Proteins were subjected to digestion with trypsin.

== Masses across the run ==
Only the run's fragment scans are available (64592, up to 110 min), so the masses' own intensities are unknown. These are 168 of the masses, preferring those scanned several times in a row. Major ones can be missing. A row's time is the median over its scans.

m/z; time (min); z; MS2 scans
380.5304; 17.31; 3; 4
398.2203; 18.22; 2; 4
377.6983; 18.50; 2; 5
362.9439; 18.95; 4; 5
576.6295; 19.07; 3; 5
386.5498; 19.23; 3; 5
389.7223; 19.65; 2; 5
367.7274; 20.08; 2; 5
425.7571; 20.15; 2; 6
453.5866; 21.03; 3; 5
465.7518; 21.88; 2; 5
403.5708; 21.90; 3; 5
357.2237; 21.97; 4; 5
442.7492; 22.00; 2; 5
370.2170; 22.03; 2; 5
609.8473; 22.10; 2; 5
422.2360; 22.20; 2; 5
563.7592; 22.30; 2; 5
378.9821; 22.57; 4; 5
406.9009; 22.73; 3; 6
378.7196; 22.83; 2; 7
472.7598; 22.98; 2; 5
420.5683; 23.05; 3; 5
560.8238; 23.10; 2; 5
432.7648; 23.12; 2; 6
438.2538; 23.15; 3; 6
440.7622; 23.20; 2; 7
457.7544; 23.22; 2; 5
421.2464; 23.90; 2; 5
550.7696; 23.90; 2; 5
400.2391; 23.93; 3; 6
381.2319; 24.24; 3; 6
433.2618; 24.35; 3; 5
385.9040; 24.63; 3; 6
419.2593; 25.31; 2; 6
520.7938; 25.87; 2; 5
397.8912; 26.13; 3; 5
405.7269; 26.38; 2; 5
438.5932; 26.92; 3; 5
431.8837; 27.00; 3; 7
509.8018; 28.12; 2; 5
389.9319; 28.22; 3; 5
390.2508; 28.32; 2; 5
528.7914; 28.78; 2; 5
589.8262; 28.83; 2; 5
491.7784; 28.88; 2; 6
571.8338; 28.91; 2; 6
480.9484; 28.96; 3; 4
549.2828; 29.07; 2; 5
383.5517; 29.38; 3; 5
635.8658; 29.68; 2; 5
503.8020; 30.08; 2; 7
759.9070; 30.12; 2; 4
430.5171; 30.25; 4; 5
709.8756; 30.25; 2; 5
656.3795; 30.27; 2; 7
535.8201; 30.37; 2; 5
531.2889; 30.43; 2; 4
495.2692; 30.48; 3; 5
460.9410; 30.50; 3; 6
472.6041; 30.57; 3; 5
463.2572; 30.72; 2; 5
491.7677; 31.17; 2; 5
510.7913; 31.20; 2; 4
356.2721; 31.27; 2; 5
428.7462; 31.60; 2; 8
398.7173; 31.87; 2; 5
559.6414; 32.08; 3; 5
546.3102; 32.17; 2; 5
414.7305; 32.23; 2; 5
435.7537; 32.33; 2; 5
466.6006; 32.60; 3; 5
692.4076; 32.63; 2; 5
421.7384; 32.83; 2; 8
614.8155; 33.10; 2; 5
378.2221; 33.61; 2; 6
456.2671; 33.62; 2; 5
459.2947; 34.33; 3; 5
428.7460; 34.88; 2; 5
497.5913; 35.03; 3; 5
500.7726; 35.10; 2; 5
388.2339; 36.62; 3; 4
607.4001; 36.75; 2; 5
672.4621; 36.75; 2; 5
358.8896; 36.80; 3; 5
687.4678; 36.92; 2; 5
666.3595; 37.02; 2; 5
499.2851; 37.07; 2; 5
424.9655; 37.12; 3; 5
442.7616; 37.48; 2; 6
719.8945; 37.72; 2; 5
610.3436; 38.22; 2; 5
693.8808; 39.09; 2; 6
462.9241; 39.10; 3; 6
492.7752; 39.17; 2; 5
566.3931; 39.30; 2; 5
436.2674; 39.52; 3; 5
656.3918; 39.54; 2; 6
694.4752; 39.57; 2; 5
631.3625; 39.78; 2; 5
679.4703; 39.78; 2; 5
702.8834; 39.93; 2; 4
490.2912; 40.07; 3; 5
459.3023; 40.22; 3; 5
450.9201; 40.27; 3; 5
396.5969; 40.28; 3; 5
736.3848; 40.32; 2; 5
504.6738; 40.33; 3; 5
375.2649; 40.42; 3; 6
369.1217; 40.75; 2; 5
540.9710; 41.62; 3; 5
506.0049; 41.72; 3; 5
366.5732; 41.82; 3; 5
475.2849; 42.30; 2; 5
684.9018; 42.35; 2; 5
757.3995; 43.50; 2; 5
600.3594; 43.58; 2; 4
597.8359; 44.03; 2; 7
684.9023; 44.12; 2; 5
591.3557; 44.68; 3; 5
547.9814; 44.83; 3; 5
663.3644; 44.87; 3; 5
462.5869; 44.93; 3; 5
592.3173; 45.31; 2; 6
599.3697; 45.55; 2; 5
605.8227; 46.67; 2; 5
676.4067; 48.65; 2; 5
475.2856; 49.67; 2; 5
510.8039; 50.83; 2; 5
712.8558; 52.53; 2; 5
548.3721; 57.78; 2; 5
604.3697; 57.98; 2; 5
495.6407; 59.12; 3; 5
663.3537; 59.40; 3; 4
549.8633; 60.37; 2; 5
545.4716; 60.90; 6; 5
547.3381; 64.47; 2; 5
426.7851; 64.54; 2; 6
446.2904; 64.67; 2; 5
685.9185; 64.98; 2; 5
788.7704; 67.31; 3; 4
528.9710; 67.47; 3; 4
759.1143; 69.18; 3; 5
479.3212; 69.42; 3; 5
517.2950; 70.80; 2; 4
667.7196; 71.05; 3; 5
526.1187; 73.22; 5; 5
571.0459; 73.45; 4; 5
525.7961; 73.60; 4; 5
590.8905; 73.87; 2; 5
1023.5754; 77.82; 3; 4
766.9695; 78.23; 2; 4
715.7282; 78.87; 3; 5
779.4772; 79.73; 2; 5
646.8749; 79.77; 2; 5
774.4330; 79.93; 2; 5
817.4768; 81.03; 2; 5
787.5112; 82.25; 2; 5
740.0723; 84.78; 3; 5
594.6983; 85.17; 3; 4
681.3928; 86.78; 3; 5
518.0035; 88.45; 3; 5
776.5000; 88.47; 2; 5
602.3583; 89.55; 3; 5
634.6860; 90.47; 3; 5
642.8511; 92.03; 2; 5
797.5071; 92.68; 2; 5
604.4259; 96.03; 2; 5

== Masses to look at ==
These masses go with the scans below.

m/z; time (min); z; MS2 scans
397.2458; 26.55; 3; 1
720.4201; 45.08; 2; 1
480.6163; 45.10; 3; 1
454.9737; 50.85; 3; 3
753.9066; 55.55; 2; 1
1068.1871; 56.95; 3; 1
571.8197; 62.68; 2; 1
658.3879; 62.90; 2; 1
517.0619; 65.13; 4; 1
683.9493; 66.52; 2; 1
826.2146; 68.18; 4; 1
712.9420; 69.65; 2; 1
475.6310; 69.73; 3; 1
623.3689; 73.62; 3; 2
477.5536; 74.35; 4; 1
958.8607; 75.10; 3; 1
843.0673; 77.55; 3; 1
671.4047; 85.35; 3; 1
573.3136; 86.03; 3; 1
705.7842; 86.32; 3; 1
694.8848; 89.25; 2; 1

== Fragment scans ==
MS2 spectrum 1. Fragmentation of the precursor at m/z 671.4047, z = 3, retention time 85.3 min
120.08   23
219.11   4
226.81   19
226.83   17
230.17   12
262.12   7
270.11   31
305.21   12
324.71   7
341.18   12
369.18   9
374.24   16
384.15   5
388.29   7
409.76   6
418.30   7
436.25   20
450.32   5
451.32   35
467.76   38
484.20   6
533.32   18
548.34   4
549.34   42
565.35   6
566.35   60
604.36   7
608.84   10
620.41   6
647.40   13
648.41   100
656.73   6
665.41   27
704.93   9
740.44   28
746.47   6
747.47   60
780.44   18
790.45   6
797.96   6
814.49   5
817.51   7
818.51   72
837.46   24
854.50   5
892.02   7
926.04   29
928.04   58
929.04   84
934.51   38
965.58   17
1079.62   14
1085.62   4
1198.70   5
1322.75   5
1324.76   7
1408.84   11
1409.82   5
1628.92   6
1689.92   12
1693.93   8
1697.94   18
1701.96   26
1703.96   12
Annotated peaks: nothing assigned
Best candidate: not identified
Some peaks fit a peptide that may have been co-isolated: (tmtpro)-MLVVAFNPGDVDK(tmtpro) [z=3] - y1 451.32, b2 549.34, y2 566.35, b3 648.41, y3 665.41, b4 747.47, y4 780.44, b5 818.51, y5 837.46, y6 934.51, b6 965.58, b7 1079.62

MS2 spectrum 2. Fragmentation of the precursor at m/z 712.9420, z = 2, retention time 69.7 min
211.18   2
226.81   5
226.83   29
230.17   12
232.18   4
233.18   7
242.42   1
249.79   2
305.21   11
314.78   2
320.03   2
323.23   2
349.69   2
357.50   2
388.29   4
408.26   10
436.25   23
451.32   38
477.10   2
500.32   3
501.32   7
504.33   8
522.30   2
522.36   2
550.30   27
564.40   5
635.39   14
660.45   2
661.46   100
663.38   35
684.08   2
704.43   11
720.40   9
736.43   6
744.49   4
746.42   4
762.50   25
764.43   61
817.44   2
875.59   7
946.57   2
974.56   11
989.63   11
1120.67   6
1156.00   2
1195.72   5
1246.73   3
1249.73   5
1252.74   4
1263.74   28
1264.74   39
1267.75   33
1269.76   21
Annotated peaks:
- y1 +K(tmtpro), 451.32
- y2 +L, 564.40
- y3 +P, 661.46
- y4 +T, 762.50
- y5 +L, 875.59
- y6 +N, 989.63
- b1 +(tmtpro)-M, 436.25
- b2 +N, 550.30
- b3 +L, 663.38
- b4 +T, 764.43
- b6 +PL, 974.56
- y4-H2O, 744.49
- b4-H2O, 746.42
- a1, 408.26
- a2, 522.30
- a3, 635.39
- a4, 736.43
- a6, 946.57
- prec-NH3²⁺, 704.43
- cleaved tag, 305.21
Best candidate: (tmtpro)-MNLTPLK(tmtpro)
Chance of being right: 99%

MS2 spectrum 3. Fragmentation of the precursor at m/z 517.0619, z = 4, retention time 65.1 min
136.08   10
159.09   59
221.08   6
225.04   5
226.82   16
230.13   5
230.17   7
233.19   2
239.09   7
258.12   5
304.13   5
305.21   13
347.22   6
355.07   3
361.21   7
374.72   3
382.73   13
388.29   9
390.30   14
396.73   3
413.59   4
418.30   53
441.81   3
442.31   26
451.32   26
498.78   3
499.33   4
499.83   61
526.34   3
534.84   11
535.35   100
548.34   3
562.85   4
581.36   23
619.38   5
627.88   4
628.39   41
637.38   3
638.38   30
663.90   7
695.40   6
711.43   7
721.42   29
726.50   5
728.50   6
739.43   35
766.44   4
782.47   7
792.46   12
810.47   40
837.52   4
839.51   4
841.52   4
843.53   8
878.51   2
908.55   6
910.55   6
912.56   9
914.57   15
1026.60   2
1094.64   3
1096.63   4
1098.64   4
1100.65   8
Annotated peaks:
- y1 +K(tmtpro), 451.32
- y2²⁺ +K(tmtpro), 442.31
- y3²⁺ +D, 499.83
- y4²⁺ +A, 535.35
- y5²⁺ +W, 628.39
- y6²⁺ +A, 663.90
- b1 +(tmtpro)-I, 418.30
- b2 +Y, 581.36
- b3 +G, 638.38
- b4 +T, 739.43
- b5 +A, 810.47
- y4-H2O²⁺, 526.34
- y5-H2O²⁺, 619.38
- b4-H2O, 721.42
- b5-H2O, 792.46
- a1, 390.30
- a4, 711.43
- a5, 782.47
- int AW-CO, 230.13
- int AW, 258.12
- int DK(tmtpro), 548.34
- immonium Y, 136.08
- immonium W, 159.09
- cleaved tag, 305.21
Best candidate: (tmtpro)-IYGTAWADK(tmtpro)K(tmtpro)
Chance of being right: 99%

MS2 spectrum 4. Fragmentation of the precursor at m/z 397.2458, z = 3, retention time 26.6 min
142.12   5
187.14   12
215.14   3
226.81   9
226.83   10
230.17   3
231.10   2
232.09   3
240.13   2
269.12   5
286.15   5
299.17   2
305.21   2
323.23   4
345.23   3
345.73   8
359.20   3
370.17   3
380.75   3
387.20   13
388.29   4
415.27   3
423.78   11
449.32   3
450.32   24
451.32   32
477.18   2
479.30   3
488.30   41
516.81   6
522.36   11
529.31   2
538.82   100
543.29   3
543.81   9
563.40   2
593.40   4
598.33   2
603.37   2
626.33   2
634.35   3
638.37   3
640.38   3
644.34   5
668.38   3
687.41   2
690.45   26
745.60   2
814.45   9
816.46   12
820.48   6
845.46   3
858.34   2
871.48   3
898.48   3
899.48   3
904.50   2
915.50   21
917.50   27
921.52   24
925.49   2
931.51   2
Annotated peaks:
- y1 +K(tmtpro), 451.32
- y2 +A, 522.36
- y3 +A, 593.40
- y4 +P, 690.45
- y4²⁺, 345.73
- y5²⁺ +R, 423.78
- y6²⁺ +E, 488.30
- y7²⁺ +T, 538.82
- b2 +LT, 215.14
- b5²⁺ +ERP, 299.17
- b6 +A, 668.38
- y5-NH3²⁺, 415.27
- y6-H2O²⁺, 479.30
- a2, 187.14
- a6, 640.38
- int TE, 231.10
- int PAA, 240.13
- int ER, 286.15
- int TER, 387.20
- cleaved tag, 305.21
Best candidate: LTERPAAK(tmtpro)
Chance of being right: 99%

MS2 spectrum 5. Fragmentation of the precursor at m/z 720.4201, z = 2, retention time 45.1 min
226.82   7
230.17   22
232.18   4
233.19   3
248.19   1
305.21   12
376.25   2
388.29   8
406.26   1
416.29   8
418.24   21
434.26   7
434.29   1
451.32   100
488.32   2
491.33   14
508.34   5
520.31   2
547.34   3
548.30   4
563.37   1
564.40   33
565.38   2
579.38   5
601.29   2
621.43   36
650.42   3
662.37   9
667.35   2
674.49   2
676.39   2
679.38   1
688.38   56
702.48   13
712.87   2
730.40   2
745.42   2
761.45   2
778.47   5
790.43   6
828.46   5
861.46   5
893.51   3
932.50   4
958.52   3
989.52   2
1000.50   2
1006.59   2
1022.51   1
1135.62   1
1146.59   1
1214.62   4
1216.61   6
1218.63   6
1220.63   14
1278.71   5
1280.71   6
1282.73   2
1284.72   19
Annotated peaks:
- y1 +K(tmtpro), 451.32
- y2 +G, 508.34
- y3 +A, 579.38
- y4 +A, 650.42
- y5 +Q, 778.47
- y6 +D, 893.51
- y7 +I, 1006.59
- b1 +(tmtpro)-E, 434.26
- b2 +I, 547.34
- b3 +D, 662.37
- b4 +Q, 790.43
- b5 +A, 861.46
- b6 +A, 932.50
- b7 +G, 989.52
- y1-NH3, 434.29
- y5-NH3, 761.45
- a1, 406.26
- cleaved tag, 305.21
Best candidate: (tmtpro)-EIDQAAGK(tmtpro)
Chance of being right: 99%
Looks chimeric with: (tmtpro)-AGDM(ox)VIDGSVR [z=2] - y4 418.24, b3 548.30, y7 745.42, b7 1022.51

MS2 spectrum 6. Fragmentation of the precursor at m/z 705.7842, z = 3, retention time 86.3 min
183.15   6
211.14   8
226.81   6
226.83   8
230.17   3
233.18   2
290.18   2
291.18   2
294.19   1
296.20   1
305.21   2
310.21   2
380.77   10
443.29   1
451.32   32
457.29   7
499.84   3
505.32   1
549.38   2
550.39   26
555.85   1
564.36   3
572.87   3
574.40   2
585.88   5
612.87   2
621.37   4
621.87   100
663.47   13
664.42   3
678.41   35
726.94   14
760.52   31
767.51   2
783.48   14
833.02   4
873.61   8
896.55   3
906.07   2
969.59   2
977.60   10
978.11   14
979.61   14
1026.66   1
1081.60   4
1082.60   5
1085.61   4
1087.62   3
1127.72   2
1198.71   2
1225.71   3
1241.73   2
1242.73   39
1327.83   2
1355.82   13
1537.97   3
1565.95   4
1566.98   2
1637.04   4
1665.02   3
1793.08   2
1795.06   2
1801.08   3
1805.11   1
Annotated peaks:
- y1 +K(tmtpro), 451.32
- y2 +V, 550.39
- y3 +L, 663.47
- y4 +P, 760.52
- y4²⁺, 380.77
- y5 +L, 873.61
- b2 +(tmtpro)-LR, 574.40
- b5²⁺ +PLE, 457.29
- b6 +L, 1026.66
- b7 +T, 1127.72
- b7²⁺, 564.36
- b8 +D, 1242.73
- b8²⁺, 621.87
- b9 +L, 1355.82
- b9²⁺, 678.41
- b10²⁺ +P, 726.94
- b11 +L, 1565.95
- b11²⁺, 783.48
- b12 +V, 1665.02
- b12²⁺, 833.02
- b4-NH3, 767.51
- b5-NH3, 896.55
- b6-NH3²⁺, 505.32
- b7-NH3²⁺, 555.85
- b8-NH3, 1225.71
- b8-H2O²⁺, 612.87
- a9, 1327.83
- a11, 1537.97
- a12, 1637.04
- int PL-CO, 183.15
- int PL, 211.14
- int PLV, 310.21
- cleaved tag, 305.21
Best candidate: (tmtpro)-LRPLELTDLPLVK(tmtpro)
Chance of being right: 99%

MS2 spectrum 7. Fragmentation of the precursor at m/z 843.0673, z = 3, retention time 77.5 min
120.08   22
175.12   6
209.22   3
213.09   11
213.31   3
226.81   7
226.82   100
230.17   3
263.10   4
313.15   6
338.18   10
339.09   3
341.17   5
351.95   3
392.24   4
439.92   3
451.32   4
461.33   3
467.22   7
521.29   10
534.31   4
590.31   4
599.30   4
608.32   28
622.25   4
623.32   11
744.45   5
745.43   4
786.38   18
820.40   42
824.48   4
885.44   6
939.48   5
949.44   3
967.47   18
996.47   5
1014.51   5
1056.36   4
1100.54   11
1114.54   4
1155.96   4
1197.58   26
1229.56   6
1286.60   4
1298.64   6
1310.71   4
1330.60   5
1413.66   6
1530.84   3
Annotated peaks:
- y1 +R, 175.12
- y2 +Y, 338.18
- y3 +E, 467.22
- y5 +GV, 623.32
- y6 +Y, 786.38
- y7 +V, 885.44
- y9 +SQ, 1100.54
- y10 +P, 1197.58
- y10²⁺, 599.30
- y11 +T, 1298.64
- y12 +D, 1413.66
- b1 +(tmtpro)-S, 392.24
- b2 +E, 521.29
- b3 +S, 608.32
- b5 +PD, 820.40
- b6 +F, 967.47
- b7 +F, 1114.54
- b8 +D, 1229.56
- b9 +T, 1330.60
- y8-NH3, 996.47
- b3-H2O, 590.31
- a6, 939.48
- int PD, 213.09
- int DF, 263.10
- int PSQ, 313.15
- int PDFFD, 622.25
- immonium F, 120.08
Best candidate: (tmtpro)-SESPDFFDTPSQVYGVEYR
Chance of being right: 99%

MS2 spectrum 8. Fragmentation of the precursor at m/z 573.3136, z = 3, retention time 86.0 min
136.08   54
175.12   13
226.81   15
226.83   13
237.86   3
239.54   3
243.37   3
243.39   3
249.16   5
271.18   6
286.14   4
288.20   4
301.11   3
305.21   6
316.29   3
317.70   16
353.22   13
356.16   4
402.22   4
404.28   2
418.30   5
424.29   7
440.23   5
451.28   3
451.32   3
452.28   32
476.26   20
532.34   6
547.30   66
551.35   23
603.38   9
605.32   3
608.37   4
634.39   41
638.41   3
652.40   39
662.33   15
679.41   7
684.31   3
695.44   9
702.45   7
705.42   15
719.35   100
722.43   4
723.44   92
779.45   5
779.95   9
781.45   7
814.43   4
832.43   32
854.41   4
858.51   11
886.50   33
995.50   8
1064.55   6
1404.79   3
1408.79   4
Annotated peaks:
- y1 +R, 175.12
- y2 +L, 288.20
- y4 +GM, 476.26
- y5 +A, 547.30
- y6 +D, 662.33
- y7 +G, 719.35
- y8 +L, 832.43
- y9 +Y, 995.50
- b1 +(tmtpro)-F, 452.28
- b2 +V, 551.35
- b3 +T, 652.40
- b4 +A, 723.44
- b5 +Y, 886.50
- y2-NH3, 271.18
- y3-NH3, 402.22
- y8-H2O, 814.43
- b3-H2O, 634.39
- b4-H2O, 705.42
- a1, 424.29
- a4, 695.44
- a5, 858.51
- int LGD, 286.14
- int GDAG, 301.11
- immonium Y, 136.08
- cleaved tag, 305.21
Best candidate: (tmtpro)-FVTAYLGDAGMLR
Chance of being right: 99%

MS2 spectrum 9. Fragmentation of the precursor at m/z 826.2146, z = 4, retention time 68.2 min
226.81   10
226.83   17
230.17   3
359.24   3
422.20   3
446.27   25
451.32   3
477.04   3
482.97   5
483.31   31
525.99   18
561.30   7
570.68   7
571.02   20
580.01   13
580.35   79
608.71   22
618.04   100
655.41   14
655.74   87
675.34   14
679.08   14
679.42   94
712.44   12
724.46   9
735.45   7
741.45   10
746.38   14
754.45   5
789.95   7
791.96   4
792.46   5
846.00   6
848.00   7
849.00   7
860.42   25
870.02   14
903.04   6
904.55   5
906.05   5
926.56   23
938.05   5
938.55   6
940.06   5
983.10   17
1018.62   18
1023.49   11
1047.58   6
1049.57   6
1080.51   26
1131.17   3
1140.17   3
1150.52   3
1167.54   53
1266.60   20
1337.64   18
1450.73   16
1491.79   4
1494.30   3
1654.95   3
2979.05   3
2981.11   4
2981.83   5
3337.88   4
Annotated peaks:
- y3 +AIR, 359.24
- y4 +S, 446.27
- y5 +D, 561.30
- y6 +N, 675.34
- y7 +A, 746.38
- y8 +N, 860.42
- y9 +Y, 1023.49
- y10 +G, 1080.51
- y11 +S, 1167.54
- y12 +V, 1266.60
- y13 +A, 1337.64
- y14 +L, 1450.73
- b4²⁺, 724.46
- b4³⁺, 483.31
- b5³⁺ +Q, 525.99
- b6²⁺ +Y, 870.02
- b6³⁺, 580.35
- b7²⁺ +I, 926.56
- b7³⁺, 618.04
- b8²⁺ +L, 983.10
- b8³⁺, 655.74
- b9²⁺ +A, 1018.62
- b9³⁺, 679.42
- b10³⁺ +V, 712.44
- b11³⁺ +S, 741.45
- b12²⁺ +G, 1140.17
- y8-NH3²⁺, 422.20
- b12-H2O²⁺, 1131.17
Best candidate: (tmtpro)-K(tmtpro)YK(tmtpro)DQYILAVSGYNANDSAIR
Chance of being right: 99%

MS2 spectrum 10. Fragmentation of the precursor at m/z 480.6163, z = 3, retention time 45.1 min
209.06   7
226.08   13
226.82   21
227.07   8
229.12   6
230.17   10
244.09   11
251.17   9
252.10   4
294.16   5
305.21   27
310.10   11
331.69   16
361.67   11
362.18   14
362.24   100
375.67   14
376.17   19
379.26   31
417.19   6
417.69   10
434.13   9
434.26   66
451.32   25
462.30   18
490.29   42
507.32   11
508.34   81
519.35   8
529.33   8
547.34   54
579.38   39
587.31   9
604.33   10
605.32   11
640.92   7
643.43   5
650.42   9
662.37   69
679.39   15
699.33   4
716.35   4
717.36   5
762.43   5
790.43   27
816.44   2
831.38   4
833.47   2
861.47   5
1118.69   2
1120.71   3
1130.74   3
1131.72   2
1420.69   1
The same neutral mass as scan 5, at another charge and at about the same time. Shared peaks include scan 5's b2, b3, b4, b5, y1, y2, y3 and y4.
Annotated peaks:
- y1 +K(tmtpro), 451.32
- y2 +G, 508.34
- y3 +A, 579.38
- y4 +A, 650.42
- b1 +(tmtpro)-E, 434.26
- b2 +I, 547.34
- b3 +D, 662.37
- b4 +Q, 790.43
- b5 +A, 861.47
- b2-H2O, 529.33
- a2, 519.35
- a4, 762.43
- a5, 833.47
- int ID, 229.12
- int DQ, 244.09
- cleaved tag, 305.21
Best candidate: (tmtpro)-EIDQAAGK(tmtpro)
Chance of being right: 99%

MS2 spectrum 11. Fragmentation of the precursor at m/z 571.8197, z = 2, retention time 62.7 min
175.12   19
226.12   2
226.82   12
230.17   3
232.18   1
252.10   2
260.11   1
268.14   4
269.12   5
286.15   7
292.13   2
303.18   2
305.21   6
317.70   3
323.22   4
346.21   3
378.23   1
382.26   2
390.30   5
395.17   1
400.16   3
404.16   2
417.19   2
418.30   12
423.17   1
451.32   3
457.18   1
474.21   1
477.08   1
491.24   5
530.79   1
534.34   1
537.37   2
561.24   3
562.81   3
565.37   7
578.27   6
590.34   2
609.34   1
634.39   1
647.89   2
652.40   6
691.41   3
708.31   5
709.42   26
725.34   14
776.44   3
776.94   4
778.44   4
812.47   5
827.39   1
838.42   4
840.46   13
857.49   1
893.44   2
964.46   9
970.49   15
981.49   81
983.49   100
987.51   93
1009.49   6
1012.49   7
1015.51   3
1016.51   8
Annotated peaks:
- y1 +R, 175.12
- y2 +Q, 303.18
- y4 +GM, 491.24
- y5 +S, 578.27
- y6 +F, 725.34
- b1 +(tmtpro)-L, 418.30
- b2 +F, 565.37
- b3 +S, 652.40
- b4 +G, 709.42
- b5 +M, 840.46
- y2-NH3, 286.15
- y3-NH3, 417.19
- y4-NH3, 474.21
- y5-NH3, 561.24
- y6-NH3, 708.31
- b3-H2O, 634.39
- b4-H2O, 691.41
- a1, 390.30
- a2, 537.37
- a5, 812.47
- prec-H2O²⁺, 562.81
- int FSG, 292.13
- int SGMQ, 404.16
- int FSGM, 423.17
- cleaved tag, 305.21
Best candidate: (tmtpro)-LFSGMQR
Chance of being right: 99%

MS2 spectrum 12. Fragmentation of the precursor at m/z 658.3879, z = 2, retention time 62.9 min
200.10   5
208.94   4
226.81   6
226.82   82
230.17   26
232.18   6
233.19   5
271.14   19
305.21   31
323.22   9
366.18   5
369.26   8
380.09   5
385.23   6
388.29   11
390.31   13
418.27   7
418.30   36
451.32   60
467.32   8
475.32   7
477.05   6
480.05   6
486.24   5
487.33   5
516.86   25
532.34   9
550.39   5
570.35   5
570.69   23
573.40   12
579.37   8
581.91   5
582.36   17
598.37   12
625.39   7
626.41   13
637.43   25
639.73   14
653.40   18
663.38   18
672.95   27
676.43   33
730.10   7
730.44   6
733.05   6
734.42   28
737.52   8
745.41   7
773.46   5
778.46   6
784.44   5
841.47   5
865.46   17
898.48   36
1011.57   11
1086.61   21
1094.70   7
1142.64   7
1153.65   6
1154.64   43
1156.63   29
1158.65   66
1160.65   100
Annotated peaks:
- y1 +K(tmtpro), 451.32
- y2 +M, 582.36
- y3 +A, 653.40
- y4 +M, 784.44
- y5 +G, 841.47
- y6 +G, 898.48
- b1 +(tmtpro)-L, 418.30
- b2 +G, 475.32
- b3 +G, 532.34
- b4 +M, 663.38
- b5 +A, 734.42
- b6 +M, 865.46
- a1, 390.31
- cleaved tag, 305.21
Best candidate: (tmtpro)-LGGMAMK(tmtpro)
Chance of being right: 99%

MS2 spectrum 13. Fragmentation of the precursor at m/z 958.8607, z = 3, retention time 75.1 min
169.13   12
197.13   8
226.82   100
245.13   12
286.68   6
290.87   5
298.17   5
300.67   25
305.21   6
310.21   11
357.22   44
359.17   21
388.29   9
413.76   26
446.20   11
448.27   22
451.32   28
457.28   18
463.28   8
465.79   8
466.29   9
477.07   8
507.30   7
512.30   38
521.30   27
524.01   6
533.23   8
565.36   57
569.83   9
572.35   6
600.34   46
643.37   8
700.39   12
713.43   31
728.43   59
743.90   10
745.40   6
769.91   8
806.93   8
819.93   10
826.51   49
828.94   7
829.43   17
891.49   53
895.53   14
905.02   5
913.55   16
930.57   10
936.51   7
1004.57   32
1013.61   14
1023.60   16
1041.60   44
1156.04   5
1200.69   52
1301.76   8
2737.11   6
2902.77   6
Annotated peaks:
- y1 +K(tmtpro), 451.32
- y2 +N, 565.36
- y3 +Y, 728.43
- y4 +Y, 891.49
- y5 +L, 1004.57
- y7 +PV, 1200.69
- b2 +(tmtpro)-TG, 463.28
- b3 +H, 600.34
- b3²⁺, 300.67
- b4 +L, 713.43
- b4²⁺, 357.22
- b5 +L, 826.51
- b5²⁺, 413.76
- b6 +S, 913.55
- b6²⁺, 457.28
- b7 +Q, 1041.60
- b7²⁺, 521.30
- b8²⁺ +P, 569.83
- b9²⁺ +F, 643.37
- b10²⁺ +N, 700.39
- b11²⁺ +S, 743.90
- b6-H2O, 895.53
- b6-H2O²⁺, 448.27
- b7-H2O, 1023.60
- b7-H2O²⁺, 512.30
- b13-H2O²⁺, 828.94
- b13-NH3²⁺, 829.43
- a3, 572.35
- a7, 1013.61
- int PV-CO, 169.13
- int PV, 197.13
- int PF, 245.13
- int TPV, 298.17
- int PVL, 310.21
- int PFN, 359.17
- int PFNS, 446.20
- int PFNSS, 533.23
- cleaved tag, 305.21
Best candidate: (tmtpro)-TGHLLSQPFNSSTPVLYYNK(tmtpro)
Chance of being right: 99%

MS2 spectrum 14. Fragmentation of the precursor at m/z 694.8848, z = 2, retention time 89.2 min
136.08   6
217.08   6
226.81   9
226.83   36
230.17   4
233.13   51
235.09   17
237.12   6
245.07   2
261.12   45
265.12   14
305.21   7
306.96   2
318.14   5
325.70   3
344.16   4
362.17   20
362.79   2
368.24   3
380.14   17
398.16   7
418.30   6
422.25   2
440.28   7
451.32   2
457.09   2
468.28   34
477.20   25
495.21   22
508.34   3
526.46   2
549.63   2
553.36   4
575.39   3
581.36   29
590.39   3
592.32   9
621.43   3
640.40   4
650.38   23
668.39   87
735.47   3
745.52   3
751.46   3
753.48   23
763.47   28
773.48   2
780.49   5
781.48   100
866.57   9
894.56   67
Annotated peaks:
- y2 +TD, 235.09
- y3 +Y, 398.16
- y4 +P, 495.21
- b1 +(tmtpro)-Y, 468.28
- b2 +L, 581.36
- b3 +S, 668.39
- b4 +L, 781.48
- b5 +L, 894.56
- y2-H2O, 217.08
- y3-H2O, 380.14
- y4-H2O, 477.20
- b3-H2O, 650.38
- b4-H2O, 763.47
- a1, 440.28
- a2, 553.36
- a3, 640.40
- a4, 753.48
- a5, 866.57
- int PY-CO, 233.13
- int YT-CO, 237.12
- int PY, 261.12
- int YT, 265.12
- int PYT-H2O, 344.16
- int PYT, 362.17
- immonium Y, 136.08
- cleaved tag, 305.21
Best candidate: (tmtpro)-YLSLLPYTD
Chance of being right: 99%

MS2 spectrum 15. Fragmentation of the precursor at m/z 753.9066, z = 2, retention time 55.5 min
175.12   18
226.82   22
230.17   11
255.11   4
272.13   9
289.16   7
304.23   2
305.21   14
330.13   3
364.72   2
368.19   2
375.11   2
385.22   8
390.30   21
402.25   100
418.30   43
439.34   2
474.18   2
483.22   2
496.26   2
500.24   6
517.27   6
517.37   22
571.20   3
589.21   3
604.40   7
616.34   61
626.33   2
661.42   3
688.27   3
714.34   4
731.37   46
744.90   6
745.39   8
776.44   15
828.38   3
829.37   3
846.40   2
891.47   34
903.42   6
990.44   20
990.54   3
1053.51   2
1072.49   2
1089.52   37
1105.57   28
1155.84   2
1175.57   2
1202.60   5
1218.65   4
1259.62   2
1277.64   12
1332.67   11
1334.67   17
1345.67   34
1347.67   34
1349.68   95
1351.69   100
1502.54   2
Annotated peaks:
- y1 +R, 175.12
- y2 +N, 289.16
- y3 +L, 402.25
- y4 +D, 517.27
- y5 +V, 616.34
- y6 +D, 731.37
- y7 +D, 846.40
- y8 +G, 903.42
- y9 +S, 990.44
- y10 +V, 1089.52
- b1 +(tmtpro)-I, 418.30
- b2 +V, 517.37
- b3 +S, 604.40
- b4 +G, 661.42
- b5 +D, 776.44
- b6 +D, 891.47
- b7 +V, 990.54
- b8 +D, 1105.57
- b9 +L, 1218.65
- y2-NH3, 272.13
- y3-NH3, 385.22
- y4-NH3, 500.24
- y6-NH3, 714.34
- y7-H2O, 828.38
- y7-NH3, 829.37
- y10-NH3, 1072.49
- a1, 390.30
- prec-H2O²⁺, 744.90
- prec-NH3²⁺, 745.39
- int DDV, 330.13
- int SGDD, 375.11
- cleaved tag, 305.21
Best candidate: (tmtpro)-IVSGDDVDLNR
Chance of being right: 99%

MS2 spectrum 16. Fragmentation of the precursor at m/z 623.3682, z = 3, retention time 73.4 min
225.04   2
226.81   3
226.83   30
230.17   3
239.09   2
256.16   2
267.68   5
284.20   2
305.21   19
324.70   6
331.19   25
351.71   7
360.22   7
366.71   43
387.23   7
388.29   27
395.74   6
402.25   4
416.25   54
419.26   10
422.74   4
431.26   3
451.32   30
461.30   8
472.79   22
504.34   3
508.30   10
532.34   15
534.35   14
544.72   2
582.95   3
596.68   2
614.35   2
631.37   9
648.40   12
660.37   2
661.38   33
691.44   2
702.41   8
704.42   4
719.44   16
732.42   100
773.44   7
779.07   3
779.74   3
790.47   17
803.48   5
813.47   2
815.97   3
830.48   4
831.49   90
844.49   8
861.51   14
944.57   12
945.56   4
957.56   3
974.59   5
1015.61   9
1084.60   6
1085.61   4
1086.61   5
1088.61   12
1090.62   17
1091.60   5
Annotated peaks: nothing assigned
Best candidate: unknown

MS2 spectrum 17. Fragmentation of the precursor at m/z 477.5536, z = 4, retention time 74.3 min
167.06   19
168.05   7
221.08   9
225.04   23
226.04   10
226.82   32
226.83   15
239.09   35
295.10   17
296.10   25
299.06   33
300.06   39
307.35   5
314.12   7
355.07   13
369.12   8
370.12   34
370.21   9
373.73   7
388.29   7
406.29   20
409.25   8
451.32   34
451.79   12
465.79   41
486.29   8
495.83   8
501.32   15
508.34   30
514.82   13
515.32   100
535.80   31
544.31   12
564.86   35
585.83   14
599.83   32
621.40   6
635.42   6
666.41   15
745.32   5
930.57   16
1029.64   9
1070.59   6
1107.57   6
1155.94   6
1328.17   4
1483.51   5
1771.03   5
Annotated peaks:
- y1 +K(tmtpro), 451.32
- y3 +SQ, 666.41
- b4²⁺, 373.73
- b5²⁺ +A, 409.25
- b6 +L, 930.57
- b6²⁺, 465.79
- b7 +V, 1029.64
- b7²⁺, 515.32
- b8²⁺ +V, 564.86
- b9²⁺ +L, 621.40
Best candidate: (tmtpro)-RAVDALVVLSQK(tmtpro)
Chance of being right: 99%

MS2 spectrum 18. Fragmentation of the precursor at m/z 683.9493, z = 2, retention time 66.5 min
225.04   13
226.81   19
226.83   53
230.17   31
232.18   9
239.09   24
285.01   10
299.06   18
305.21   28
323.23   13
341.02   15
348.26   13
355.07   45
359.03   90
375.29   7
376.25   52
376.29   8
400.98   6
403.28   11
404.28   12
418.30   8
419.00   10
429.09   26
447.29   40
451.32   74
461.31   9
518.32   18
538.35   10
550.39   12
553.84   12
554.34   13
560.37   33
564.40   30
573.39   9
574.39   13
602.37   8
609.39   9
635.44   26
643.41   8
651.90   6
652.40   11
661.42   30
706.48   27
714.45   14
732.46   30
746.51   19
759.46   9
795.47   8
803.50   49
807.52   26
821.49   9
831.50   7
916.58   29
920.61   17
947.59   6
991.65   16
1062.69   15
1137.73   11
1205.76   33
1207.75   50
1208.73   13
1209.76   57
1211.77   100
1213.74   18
Annotated peaks:
- y1 +K(tmtpro), 451.32
- y2 +L, 564.40
- y3 +A, 635.44
- y4 +A, 706.48
- y5 +T, 807.52
- y6 +L, 920.61
- y7 +A, 991.65
- b1 +(tmtpro)-A, 376.25
- b2 +A, 447.29
- b3 +L, 560.37
- b4 +T, 661.42
- b5 +A, 732.46
- b6 +A, 803.50
- b7 +L, 916.58
- b4-H2O, 643.41
- b5-H2O, 714.45
- a1, 348.26
- cleaved tag, 305.21
Best candidate: (tmtpro)-AALTAALK(tmtpro)
Chance of being right: 99%

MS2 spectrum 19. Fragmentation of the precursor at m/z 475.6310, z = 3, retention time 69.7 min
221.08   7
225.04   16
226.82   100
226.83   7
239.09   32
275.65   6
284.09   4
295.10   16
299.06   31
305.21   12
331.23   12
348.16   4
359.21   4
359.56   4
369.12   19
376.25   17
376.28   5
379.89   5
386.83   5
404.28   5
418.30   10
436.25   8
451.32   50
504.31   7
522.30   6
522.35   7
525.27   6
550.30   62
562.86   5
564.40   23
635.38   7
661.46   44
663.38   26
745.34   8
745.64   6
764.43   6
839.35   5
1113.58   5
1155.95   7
The same neutral mass as scan 2, in a different charge state and at about the same time. The peaks in common include scan 2's b1, b2, b3, b4, y1, y2 and y3.
Annotated peaks:
- y1 +K(tmtpro), 451.32
- y2 +L, 564.40
- y3 +P, 661.46
- y3²⁺, 331.23
- b1 +(tmtpro)-M, 436.25
- b2 +N, 550.30
- b3 +L, 663.38
- b4 +T, 764.43
- a2, 522.30
- a3, 635.38
- cleaved tag, 305.21
Best candidate: (tmtpro)-MNLTPLK(tmtpro)
Chance of being right: 99%

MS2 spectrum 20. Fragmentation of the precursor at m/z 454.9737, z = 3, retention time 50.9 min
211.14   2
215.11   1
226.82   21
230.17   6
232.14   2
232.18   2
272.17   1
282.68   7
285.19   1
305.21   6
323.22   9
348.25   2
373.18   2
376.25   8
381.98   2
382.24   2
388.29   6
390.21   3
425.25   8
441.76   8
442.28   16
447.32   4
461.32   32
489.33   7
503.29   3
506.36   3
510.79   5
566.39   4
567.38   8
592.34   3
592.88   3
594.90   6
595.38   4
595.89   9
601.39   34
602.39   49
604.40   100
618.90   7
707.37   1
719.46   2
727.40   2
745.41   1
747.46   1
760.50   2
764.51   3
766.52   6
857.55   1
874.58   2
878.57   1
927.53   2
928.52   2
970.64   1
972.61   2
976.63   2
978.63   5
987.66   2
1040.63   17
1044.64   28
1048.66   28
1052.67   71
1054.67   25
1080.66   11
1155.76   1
Annotated peaks:
- y2 +GR, 232.14
- y4 +PL, 442.28
- y5 +K(tmtpro), 874.58
- y6 +L, 987.66
- b1 +(tmtpro)-A, 376.25
- b2 +L, 489.33
- b3²⁺ +K(tmtpro), 461.32
- b5²⁺ +PL, 566.39
- b6²⁺ +G, 594.90
- y2-NH3, 215.11
- y4-NH3, 425.25
- y5-NH3, 857.55
- a1, 348.25
- cleaved tag, 305.21
Best candidate: (tmtpro)-ALK(tmtpro)PLGR
Chance of being right: 90%

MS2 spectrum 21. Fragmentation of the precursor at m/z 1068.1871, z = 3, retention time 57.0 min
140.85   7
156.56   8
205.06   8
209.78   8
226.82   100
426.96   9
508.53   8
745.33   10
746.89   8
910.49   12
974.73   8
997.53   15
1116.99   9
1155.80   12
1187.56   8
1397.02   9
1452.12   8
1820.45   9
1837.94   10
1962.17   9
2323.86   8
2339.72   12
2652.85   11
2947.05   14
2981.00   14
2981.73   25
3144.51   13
Annotated peaks: nothing assigned
Best candidate: unassigned

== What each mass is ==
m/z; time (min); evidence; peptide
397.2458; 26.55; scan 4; LTERPAAK(tmtpro)
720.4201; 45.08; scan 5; (tmtpro)-EIDQAAGK(tmtpro)
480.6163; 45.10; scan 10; (tmtpro)-EIDQAAGK(tmtpro)
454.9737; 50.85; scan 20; (tmtpro)-ALK(tmtpro)PLGR
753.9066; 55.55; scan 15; (tmtpro)-IVSGDDVDLNR
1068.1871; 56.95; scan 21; unknown
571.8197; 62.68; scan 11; (tmtpro)-LFSGMQR
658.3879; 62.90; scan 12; (tmtpro)-LGGMAMK(tmtpro)
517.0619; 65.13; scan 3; (tmtpro)-IYGTAWADK(tmtpro)K(tmtpro)
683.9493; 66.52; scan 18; (tmtpro)-AALTAALK(tmtpro)
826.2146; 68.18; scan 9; (tmtpro)-K(tmtpro)YK(tmtpro)DQYILAVSGYNANDSAIR
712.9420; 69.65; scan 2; (tmtpro)-MNLTPLK(tmtpro)
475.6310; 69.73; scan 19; (tmtpro)-MNLTPLK(tmtpro)
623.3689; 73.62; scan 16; unknown
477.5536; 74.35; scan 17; (tmtpro)-RAVDALVVLSQK(tmtpro)
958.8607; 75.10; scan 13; (tmtpro)-TGHLLSQPFNSSTPVLYYNK(tmtpro)
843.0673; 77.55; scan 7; (tmtpro)-SESPDFFDTPSQVYGVEYR
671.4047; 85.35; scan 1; unknown
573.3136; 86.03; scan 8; (tmtpro)-FVTAYLGDAGMLR
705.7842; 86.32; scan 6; (tmtpro)-LRPLELTDLPLVK(tmtpro)
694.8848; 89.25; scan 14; (tmtpro)-YLSLLPYTD